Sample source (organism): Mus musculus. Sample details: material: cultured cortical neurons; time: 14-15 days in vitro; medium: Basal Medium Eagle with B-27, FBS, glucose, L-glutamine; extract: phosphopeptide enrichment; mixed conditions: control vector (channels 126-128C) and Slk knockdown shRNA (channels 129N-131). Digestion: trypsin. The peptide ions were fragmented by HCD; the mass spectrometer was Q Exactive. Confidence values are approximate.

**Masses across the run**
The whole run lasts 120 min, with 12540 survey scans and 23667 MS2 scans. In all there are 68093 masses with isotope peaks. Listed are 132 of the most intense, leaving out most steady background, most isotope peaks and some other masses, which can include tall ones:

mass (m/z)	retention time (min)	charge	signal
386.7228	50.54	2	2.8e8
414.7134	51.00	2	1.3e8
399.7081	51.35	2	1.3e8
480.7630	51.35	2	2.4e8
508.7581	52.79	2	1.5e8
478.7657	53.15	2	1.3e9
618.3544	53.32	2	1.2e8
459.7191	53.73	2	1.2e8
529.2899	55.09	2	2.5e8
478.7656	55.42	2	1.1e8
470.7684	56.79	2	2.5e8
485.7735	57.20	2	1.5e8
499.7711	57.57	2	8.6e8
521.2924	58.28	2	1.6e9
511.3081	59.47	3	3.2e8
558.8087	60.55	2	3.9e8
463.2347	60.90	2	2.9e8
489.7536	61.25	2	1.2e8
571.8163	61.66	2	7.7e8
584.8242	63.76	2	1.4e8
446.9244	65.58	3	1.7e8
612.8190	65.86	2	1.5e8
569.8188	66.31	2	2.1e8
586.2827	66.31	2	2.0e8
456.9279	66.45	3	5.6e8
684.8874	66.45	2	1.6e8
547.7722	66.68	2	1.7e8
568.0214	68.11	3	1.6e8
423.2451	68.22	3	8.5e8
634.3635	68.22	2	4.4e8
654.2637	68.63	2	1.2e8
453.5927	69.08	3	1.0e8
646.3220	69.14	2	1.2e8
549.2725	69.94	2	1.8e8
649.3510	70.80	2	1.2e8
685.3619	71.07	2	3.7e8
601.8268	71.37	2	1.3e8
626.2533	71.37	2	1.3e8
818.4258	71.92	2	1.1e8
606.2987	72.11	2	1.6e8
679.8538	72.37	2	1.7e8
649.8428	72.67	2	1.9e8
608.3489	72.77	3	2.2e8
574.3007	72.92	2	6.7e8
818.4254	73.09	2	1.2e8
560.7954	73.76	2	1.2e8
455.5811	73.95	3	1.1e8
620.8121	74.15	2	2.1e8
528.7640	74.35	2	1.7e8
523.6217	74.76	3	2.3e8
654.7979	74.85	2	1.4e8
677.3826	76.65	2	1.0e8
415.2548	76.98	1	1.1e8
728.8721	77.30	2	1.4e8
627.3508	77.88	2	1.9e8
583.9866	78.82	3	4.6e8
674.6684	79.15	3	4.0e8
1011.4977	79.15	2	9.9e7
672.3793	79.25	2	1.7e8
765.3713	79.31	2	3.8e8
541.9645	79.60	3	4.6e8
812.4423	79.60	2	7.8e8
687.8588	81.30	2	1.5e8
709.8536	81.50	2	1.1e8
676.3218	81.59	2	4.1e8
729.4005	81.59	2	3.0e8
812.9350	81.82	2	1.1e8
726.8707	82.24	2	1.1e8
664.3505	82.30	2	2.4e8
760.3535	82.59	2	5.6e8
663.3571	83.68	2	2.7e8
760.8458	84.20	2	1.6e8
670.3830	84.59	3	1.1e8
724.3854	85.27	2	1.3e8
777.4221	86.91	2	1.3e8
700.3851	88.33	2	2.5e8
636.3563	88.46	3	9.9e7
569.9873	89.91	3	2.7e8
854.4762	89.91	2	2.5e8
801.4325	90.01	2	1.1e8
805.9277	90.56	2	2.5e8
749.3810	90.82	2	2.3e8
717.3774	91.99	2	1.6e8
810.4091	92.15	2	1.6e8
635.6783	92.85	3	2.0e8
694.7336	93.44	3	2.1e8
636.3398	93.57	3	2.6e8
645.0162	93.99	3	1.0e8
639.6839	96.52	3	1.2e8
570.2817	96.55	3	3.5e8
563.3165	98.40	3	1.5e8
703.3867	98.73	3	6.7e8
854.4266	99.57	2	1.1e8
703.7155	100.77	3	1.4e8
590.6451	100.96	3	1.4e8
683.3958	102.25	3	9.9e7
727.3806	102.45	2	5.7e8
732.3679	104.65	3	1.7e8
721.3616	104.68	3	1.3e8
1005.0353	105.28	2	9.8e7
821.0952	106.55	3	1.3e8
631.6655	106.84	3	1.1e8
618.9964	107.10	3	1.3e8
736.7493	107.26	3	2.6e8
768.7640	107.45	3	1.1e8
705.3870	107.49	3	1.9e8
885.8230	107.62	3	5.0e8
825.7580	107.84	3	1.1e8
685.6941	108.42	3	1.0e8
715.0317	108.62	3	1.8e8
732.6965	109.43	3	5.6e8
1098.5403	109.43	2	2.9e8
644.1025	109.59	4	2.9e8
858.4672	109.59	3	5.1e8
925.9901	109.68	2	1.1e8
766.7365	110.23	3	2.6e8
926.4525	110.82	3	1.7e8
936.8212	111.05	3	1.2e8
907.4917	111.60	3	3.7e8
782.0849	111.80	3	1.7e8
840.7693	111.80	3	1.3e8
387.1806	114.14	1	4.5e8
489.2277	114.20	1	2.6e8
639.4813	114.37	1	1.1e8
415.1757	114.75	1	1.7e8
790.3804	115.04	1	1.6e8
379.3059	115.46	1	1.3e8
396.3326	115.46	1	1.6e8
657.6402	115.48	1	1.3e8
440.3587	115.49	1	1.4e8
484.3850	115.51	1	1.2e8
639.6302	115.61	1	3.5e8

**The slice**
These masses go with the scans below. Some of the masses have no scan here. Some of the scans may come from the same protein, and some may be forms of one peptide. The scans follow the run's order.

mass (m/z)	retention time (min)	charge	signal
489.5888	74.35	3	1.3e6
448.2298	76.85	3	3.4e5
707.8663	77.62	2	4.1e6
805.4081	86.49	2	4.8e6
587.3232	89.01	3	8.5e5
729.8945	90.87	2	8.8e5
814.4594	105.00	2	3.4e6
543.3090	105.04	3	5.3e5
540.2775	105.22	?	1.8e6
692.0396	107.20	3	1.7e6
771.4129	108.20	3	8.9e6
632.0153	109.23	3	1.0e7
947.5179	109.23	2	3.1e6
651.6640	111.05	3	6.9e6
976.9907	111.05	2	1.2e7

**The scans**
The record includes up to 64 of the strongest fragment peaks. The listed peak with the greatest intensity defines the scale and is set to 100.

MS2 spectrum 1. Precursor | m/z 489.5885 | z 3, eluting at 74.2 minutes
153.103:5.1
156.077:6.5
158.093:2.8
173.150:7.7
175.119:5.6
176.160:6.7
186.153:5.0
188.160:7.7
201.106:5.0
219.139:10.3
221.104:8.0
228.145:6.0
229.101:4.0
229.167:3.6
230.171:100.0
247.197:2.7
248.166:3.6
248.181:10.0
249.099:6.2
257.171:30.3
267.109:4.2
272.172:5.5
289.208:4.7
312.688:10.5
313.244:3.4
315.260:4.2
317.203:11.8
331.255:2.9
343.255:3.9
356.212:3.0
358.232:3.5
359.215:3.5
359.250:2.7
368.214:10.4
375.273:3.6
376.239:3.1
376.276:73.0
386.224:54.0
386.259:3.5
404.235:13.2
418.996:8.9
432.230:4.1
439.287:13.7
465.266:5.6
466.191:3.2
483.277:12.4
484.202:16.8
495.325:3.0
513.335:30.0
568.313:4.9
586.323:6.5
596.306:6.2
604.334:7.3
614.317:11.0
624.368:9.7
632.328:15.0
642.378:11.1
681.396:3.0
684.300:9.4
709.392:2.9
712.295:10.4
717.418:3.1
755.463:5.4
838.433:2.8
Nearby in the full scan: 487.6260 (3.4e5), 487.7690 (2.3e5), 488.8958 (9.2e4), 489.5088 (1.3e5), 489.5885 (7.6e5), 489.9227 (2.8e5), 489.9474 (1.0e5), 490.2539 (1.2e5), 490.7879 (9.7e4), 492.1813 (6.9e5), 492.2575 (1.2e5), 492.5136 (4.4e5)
Candidate: (+229.16)-AGPS(+79.97)QLC(+57.02)IRR
Conf.: long shot
Peak assignments: 230.171 (tag ion); 604.334 (y4); 586.323 (y4-H2O); 175.119 (y1); 359.215 (y5²⁺); 358.232 (b2); 717.418 (y5); 158.093 (y1-NH3)

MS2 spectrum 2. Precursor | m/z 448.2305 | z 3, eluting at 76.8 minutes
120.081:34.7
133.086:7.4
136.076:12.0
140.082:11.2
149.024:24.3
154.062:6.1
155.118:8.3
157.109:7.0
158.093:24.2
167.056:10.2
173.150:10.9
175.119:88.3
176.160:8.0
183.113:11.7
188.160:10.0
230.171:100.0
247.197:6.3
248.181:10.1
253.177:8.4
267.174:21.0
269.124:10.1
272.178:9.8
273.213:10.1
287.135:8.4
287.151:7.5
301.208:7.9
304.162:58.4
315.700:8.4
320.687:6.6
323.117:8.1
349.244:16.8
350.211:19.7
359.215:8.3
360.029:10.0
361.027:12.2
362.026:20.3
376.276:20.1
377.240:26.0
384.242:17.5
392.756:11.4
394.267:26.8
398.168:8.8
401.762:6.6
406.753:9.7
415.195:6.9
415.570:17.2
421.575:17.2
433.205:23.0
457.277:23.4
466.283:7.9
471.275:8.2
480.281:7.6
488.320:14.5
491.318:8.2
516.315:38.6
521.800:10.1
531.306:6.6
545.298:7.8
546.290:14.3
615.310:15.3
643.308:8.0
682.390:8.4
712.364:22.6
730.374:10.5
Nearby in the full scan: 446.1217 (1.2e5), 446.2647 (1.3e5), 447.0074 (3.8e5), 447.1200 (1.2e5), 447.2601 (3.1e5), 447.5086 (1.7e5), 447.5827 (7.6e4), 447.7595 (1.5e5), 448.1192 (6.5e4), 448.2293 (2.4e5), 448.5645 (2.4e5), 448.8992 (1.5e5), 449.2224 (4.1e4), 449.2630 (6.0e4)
Candidate: (+229.16)-FRPS(+79.97)LEER
Conf.: near certain
Peak assignments: 230.171 (tag ion); 175.119 (y1); 304.162 (y2); 516.315 (b2-NH3); 120.081 (imm(F)); 377.240 (b1); 158.093 (y1-NH3); 433.205 (y3); 712.364 (y6-H3PO4); 267.174 (b2²⁺); 350.211 (b4-H3PO4²⁺); 415.570 (precursor-H3PO4³⁺); 349.244 (a1); 615.310 (y5-H3PO4); 546.290 (y4); 406.753 (b5-H3PO4²⁺); 315.700 (b3²⁺); 287.135 (y2-NH3); 471.275 (b6-H3PO4²⁺); 157.109 (y1-H2O); 415.195 (y3-H2O)

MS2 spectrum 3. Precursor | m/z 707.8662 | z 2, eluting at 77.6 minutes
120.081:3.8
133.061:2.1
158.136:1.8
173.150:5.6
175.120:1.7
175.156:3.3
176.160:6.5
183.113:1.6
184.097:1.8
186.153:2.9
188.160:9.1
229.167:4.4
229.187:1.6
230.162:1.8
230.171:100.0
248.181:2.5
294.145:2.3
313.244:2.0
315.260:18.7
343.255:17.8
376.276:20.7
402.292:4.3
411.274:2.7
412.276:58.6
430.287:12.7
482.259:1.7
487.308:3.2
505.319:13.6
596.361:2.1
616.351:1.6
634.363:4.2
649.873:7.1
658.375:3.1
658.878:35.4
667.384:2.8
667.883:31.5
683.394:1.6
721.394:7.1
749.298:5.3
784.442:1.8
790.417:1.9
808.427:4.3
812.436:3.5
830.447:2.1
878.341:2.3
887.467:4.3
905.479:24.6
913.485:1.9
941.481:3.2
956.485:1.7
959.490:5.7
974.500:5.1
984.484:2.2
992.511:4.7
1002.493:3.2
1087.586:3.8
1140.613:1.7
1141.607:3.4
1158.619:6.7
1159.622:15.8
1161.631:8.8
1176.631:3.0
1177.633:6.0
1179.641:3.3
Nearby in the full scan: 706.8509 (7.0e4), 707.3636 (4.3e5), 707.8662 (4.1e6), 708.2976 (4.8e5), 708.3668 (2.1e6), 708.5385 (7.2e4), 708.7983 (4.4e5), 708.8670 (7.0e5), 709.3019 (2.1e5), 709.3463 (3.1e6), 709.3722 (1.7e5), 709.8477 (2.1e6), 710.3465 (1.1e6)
Candidate: (+229.16)-LS(+79.97)PSSEEK(+229.16)
Conf.: near certain
Peak assignments: 230.171 (tag ion); 412.276 (b2-H3PO4); 658.878 (precursor-H3PO4²⁺); 905.479 (y6); 376.276 (y1); 315.260 (a1); 343.255 (b1); 505.319 (y2); 721.394 (y4); 974.500 (y7-H3PO4); 887.467 (y6-H2O); 808.427 (y5); 634.363 (y3); 812.436 (b6-H3PO4); 487.308 (y2-H2O); 941.481 (b7-H3PO4); 596.361 (b4-H3PO4); 790.417 (y5-H2O); 482.259 (a2); 683.394 (b5-H3PO4); 616.351 (y3-H2O)

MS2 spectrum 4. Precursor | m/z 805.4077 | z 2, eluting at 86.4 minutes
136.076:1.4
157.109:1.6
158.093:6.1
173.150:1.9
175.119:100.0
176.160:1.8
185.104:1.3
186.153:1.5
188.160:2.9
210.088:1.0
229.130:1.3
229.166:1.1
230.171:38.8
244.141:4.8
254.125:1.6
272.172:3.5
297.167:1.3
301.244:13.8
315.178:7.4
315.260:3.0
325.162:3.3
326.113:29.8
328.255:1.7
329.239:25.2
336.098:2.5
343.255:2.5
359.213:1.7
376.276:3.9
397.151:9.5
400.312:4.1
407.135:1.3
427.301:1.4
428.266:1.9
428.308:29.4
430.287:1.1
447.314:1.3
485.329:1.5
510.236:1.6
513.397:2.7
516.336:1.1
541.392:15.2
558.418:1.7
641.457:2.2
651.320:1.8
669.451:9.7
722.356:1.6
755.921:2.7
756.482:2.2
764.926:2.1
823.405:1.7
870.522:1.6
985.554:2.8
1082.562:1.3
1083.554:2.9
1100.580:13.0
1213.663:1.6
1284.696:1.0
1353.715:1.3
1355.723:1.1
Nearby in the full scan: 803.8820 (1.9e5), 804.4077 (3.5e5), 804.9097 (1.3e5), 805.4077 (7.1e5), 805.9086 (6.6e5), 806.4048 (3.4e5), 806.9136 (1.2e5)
Candidate: (+229.16)-VVIQSNDDIAC(+47.98)R
Conf.: very likely
Peak assignments: 175.119 (y1); 230.171 (tag ion); 326.113 (y2); 428.308 (b2); 329.239 (b1); 541.392 (b3); 301.244 (a1); 1100.580 (b8); 669.451 (b4); 397.151 (y3); 158.093 (y1-NH3); 400.312 (a2); 1083.554 (b8-NH3); 985.554 (b7); 513.397 (a3); 641.457 (a4); 756.482 (b5); 510.236 (y4); 870.522 (b6); 157.109 (y1-H2O); 1213.663 (b9); 1082.562 (b8-H2O); 1284.696 (b10)

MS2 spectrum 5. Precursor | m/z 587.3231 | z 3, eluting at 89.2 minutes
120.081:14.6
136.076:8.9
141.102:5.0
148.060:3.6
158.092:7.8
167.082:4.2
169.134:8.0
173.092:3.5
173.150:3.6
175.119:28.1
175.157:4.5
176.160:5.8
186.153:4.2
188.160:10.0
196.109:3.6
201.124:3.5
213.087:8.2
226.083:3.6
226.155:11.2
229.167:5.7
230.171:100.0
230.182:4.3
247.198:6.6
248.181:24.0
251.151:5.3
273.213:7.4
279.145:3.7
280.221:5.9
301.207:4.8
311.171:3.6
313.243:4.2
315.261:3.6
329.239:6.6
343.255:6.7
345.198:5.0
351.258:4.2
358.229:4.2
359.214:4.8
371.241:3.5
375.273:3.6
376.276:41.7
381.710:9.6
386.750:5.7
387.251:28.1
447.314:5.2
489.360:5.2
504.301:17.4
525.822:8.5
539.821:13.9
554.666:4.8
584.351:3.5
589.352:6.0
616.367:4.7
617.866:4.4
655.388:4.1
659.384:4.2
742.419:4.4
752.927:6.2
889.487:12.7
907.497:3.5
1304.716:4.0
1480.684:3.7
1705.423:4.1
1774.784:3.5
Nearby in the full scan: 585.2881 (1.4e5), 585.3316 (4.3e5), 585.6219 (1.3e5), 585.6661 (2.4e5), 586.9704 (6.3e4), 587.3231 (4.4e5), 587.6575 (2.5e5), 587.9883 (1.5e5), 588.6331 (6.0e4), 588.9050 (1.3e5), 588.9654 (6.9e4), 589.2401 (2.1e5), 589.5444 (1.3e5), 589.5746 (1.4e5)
Candidate: (+229.16)-K(+229.16)ADFSAVGT(+79.97)IGR
Conf.: near certain
Peak assignments: 230.171 (tag ion); 175.119 (y1); 387.251 (b3²⁺); 504.301 (b5²⁺); 120.081 (imm(F)); 539.821 (b6²⁺); 889.487 (y9-H3PO4); 158.092 (y1-NH3); 589.352 (b7²⁺); 554.666 (precursor-H3PO4³⁺); 617.866 (b8²⁺); 742.419 (y8-H3PO4); 659.384 (b9-H3PO4²⁺); 655.388 (y7-H3PO4); 584.351 (y6-H3PO4)

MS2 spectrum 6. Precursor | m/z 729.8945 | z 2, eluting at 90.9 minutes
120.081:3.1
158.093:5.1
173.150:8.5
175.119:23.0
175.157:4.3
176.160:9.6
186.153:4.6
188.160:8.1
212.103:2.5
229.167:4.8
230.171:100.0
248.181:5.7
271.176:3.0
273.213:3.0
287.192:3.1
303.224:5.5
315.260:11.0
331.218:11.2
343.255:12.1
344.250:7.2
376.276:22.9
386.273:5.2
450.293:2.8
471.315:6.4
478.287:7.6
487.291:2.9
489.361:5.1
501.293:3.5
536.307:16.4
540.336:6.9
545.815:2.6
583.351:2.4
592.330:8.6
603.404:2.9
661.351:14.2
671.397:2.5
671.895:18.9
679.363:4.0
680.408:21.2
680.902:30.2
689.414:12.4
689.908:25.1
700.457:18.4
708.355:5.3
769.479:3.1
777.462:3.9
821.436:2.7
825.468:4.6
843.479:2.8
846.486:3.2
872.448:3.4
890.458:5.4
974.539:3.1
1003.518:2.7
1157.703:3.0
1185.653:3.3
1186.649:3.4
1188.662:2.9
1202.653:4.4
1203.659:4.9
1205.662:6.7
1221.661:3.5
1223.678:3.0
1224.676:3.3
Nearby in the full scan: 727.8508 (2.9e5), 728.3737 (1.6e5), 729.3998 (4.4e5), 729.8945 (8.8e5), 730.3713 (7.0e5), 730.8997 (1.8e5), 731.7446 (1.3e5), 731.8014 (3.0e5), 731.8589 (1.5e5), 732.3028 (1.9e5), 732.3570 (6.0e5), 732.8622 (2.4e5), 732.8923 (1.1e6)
Candidate: (+229.16)-TFNS(+79.97)PNLK(+229.16)
Conf.: near certain
Peak assignments: 230.171 (tag ion); 680.902 (precursor-H3PO4²⁺); 376.276 (y1); 700.457 (y4); 661.351 (b4-H3PO4); 331.218 (b1); 592.330 (b3); 478.287 (b2); 303.224 (a1); 489.361 (y2); 872.448 (b6-H3PO4); 120.081 (imm(F)); 769.479 (y5-H3PO4); 603.404 (y3); 450.293 (a2)

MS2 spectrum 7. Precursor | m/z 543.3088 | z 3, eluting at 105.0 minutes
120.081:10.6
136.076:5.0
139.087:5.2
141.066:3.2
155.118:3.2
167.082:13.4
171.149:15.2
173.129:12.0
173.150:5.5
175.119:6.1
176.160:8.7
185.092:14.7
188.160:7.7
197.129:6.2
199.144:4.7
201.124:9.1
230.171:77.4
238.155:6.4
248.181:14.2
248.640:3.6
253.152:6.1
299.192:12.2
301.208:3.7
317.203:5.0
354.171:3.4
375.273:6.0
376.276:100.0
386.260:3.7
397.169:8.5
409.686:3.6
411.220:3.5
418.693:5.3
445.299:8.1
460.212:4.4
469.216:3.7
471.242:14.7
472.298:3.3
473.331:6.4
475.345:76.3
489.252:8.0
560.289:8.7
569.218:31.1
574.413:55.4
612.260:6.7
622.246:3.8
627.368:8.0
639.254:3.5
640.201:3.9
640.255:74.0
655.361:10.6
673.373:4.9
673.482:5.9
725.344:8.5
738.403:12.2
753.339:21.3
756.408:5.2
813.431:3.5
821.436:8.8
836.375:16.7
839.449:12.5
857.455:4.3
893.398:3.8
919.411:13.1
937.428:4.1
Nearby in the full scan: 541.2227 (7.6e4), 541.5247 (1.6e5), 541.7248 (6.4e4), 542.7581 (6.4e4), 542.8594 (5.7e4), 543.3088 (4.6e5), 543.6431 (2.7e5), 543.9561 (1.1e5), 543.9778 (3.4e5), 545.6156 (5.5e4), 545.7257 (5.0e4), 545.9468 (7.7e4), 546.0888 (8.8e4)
Candidate: (+229.16)-S(+79.97)GDALTTVVVK(+229.16)
Conf.: near certain
Peak assignments: 376.276 (y1); 230.171 (tag ion); 475.345 (y2); 640.255 (b4); 574.413 (y3); 569.218 (b3); 753.339 (b5); 836.375 (b6-H2O); 171.149 (internal VV-CO); 471.242 (b3-H3PO4); 173.129 (internal TV-CO); 655.361 (b5-H3PO4); 201.124 (internal TV); 725.344 (a5); 397.169 (b1); 612.260 (a4); 673.482 (y4); 756.408 (b6-H3PO4); 199.144 (internal VV); 857.455 (b7-H3PO4); 937.428 (b7-H2O); 622.246 (b4-H2O)

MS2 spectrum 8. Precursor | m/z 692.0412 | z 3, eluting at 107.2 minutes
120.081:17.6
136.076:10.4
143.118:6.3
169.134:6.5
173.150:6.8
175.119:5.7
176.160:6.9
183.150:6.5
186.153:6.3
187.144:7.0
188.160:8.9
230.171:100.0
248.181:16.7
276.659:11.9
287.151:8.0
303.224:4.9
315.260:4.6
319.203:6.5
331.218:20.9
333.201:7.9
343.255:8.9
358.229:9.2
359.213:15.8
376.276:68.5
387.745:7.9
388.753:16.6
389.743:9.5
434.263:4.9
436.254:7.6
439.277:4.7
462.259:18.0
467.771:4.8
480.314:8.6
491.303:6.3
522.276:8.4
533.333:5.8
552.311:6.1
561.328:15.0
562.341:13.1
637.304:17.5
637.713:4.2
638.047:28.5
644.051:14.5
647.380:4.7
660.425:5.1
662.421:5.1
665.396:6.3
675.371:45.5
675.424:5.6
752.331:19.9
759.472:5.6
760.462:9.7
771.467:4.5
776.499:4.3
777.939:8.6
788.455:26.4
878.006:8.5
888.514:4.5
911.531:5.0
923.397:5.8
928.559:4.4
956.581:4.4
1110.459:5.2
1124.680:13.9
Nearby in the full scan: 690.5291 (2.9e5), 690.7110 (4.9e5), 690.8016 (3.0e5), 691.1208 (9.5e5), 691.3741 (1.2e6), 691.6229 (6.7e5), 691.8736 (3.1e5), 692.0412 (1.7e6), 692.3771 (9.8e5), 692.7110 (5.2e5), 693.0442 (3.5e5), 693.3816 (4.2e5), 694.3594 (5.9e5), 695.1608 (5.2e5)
Candidate: (+229.16)-TMVNLPVM(+15.99)S(+79.97)PFRK(+229.16)
Conf.: near certain
Peak assignments: 230.171 (tag ion); 376.276 (y1); 675.371 (b4); 788.455 (b5); 331.218 (b1); 462.259 (b2); 120.081 (imm(F)); 388.753 (y4²⁺); 561.328 (b3); 760.462 (a5); 533.333 (a3); 759.472 (y4-NH3); 662.421 (y3-NH3); 303.224 (a1); 434.263 (a2); 647.380 (a4); 776.499 (y4)

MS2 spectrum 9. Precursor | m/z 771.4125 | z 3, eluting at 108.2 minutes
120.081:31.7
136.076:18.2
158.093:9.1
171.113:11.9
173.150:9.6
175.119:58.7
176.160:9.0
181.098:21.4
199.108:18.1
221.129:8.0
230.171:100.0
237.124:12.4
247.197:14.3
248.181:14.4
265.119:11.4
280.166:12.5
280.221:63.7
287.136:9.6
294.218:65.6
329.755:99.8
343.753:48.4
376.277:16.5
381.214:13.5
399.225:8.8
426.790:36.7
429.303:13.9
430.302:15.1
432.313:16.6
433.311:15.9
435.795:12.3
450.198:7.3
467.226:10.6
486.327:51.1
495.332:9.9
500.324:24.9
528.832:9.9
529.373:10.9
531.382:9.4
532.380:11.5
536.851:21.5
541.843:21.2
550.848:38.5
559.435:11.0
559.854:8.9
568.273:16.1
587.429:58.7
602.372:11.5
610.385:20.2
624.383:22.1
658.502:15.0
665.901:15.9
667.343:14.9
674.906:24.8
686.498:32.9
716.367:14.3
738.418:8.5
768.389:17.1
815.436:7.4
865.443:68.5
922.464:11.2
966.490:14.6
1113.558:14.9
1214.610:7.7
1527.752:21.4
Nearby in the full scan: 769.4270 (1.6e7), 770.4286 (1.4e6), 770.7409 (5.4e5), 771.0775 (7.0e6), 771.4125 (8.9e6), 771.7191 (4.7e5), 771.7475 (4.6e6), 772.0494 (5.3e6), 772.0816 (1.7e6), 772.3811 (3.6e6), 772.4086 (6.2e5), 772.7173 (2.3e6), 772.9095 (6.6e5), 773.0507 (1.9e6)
Candidate: none found

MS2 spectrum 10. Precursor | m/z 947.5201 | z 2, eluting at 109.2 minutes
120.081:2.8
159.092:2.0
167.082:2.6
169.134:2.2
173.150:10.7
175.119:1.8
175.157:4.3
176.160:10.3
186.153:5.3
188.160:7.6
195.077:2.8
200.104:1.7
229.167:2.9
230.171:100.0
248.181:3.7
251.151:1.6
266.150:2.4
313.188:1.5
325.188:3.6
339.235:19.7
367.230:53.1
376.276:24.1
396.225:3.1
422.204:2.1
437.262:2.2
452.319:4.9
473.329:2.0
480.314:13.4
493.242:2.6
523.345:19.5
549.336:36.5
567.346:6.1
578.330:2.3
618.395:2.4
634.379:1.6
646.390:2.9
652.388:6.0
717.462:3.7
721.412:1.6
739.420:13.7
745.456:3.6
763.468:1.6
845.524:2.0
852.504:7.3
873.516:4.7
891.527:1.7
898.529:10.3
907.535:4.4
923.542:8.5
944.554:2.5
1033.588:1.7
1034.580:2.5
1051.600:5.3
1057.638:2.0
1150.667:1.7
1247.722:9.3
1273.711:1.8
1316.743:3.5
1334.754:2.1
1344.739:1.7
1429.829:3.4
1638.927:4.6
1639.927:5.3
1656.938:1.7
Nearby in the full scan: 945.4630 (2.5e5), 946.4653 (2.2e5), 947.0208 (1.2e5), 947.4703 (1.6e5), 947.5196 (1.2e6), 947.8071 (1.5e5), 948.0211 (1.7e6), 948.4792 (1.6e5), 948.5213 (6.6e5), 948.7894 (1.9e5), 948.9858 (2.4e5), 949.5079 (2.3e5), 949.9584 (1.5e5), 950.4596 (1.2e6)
Candidate: (+229.16)-HIS(+79.97)PVQALSEFK(+229.16)
Conf.: near certain
Peak assignments: 230.171 (tag ion); 367.230 (b1); 549.336 (b3-H3PO4); 376.276 (y1); 339.235 (a1); 523.345 (y2); 739.420 (y4); 480.314 (b2); 898.529 (precursor-H3PO4²⁺); 1247.722 (y9); 923.542 (y6); 852.504 (y5); 652.388 (y3); 1051.600 (y7); 452.319 (a2); 873.516 (b6-H3PO4); 745.456 (b5-H3PO4); 325.188 (internal PVQ); 1316.743 (y10-H3PO4); 1429.829 (y11-H3PO4); 396.225 (internal PVQA); 646.390 (b4-H3PO4); 120.081 (imm(F)); 1034.580 (y7-NH3); 944.554 (b7-H3PO4); 437.262 (b6-H3PO4²⁺); 1057.638 (b8-H3PO4); 1273.711 (b10-H3PO4); 1150.667 (y8); 200.104 (internal QA); 1033.588 (y7-H2O); 634.379 (y3-H2O); 721.412 (y4-H2O); 313.188 (internal QAL)

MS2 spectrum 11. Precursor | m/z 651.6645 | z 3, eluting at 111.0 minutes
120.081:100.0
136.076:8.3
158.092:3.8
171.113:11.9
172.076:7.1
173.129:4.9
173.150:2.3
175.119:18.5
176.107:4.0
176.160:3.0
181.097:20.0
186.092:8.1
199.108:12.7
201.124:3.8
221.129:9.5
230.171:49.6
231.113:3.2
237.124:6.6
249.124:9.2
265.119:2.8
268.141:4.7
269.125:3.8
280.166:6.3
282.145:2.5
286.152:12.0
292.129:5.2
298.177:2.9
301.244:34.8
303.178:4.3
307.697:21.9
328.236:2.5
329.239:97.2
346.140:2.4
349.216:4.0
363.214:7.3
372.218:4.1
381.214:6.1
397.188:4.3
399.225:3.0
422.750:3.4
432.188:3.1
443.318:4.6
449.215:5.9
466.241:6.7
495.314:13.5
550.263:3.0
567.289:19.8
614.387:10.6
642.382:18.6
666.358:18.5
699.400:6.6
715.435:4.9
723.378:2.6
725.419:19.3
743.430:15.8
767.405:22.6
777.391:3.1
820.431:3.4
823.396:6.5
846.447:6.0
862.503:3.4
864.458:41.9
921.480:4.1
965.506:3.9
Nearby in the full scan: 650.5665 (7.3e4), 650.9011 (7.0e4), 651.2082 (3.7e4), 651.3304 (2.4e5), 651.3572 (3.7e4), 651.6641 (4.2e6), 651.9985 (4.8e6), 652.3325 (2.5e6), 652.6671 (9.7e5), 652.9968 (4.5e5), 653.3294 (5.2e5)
Candidate: (+229.16)-VPS(+79.97)FTFTPTVTYQR
Conf.: near certain
Peak assignments: 120.081 (imm(F)); 329.239 (b1); 230.171 (tag ion); 864.458 (y7); 301.244 (a1); 767.405 (y6); 181.097 (internal TP-H2O); 567.289 (y4); 642.382 (b4-H3PO4); 666.358 (y5); 175.119 (y1); 743.430 (b5-H3PO4); 495.314 (b3-H3PO4); 199.108 (internal TP); 286.152 (y2-NH3); 171.113 (internal TP-CO); 221.129 (internal FT-CO); 249.124 (internal FT); 136.076 (imm(Y)); 466.241 (y3); 237.124 (internal TY-CO); 823.396 (b5-H2O); 280.166 (internal PTV-H2O); 846.447 (y7-H2O); 449.215 (y3-NH3); 292.129 (internal YQ); 173.129 (internal TV-CO); 303.178 (y2); 965.506 (y8); 201.124 (internal TV); 158.092 (y1-NH3); 231.113 (internal FT-H2O); 550.263 (y4-NH3); 399.225 (internal TPTV); 298.177 (internal PTV); 265.119 (internal TY)

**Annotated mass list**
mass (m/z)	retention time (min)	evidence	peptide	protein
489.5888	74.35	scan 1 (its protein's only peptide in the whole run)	(+229.16)-AGPS(+79.97)QLC(+57.02)IRR (only a guess)	Samd8, if the peptide is right (rests on one peptide)
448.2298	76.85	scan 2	(+229.16)-FRPS(+79.97)LEER	Ctnna2 (or a close relative)
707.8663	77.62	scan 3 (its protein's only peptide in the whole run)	(+229.16)-LS(+79.97)PSSEEK(+229.16)	Dnajb2 (rests on one peptide)
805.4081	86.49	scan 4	(+229.16)-VVIQSNDDIAC(+47.98)R	Usp9x
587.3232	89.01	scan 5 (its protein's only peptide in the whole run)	(+229.16)-K(+229.16)ADFSAVGT(+79.97)IGR	Phlpp1 (rests on one peptide)
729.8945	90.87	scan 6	(+229.16)-TFNS(+79.97)PNLK(+229.16)	Robo1
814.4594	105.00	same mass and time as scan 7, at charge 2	(+229.16)-S(+79.97)GDALTTVVVK(+229.16)	Snip1
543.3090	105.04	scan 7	(+229.16)-S(+79.97)GDALTTVVVK(+229.16)	Snip1
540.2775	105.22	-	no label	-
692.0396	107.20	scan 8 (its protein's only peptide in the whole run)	(+229.16)-TMVNLPVM(+15.99)S(+79.97)PFRK(+229.16)	Itpka (rests on one peptide)
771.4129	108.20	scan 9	no label	-
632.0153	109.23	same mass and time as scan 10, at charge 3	(+229.16)-HIS(+79.97)PVQALSEFK(+229.16)	Ctnna2
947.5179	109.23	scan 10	(+229.16)-HIS(+79.97)PVQALSEFK(+229.16)	Ctnna2
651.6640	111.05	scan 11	(+229.16)-VPS(+79.97)FTFTPTVTYQR	Robo1
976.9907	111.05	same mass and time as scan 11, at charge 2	(+229.16)-VPS(+79.97)FTFTPTVTYQR	Robo1

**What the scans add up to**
- Scans 2 and 10: 2 peptides of Catenin alpha-2 (Ctnna2, Q61301). These scans cover residues 299-306 and 937-948 of its 953 residues. 1 of the peptides could also come from a close relative.
- Scans 6 and 11: 2 peptides of Roundabout homolog 1 (Robo1, O89026). These scans cover residues 899-912 and 1013-1020 of its 1612 residues.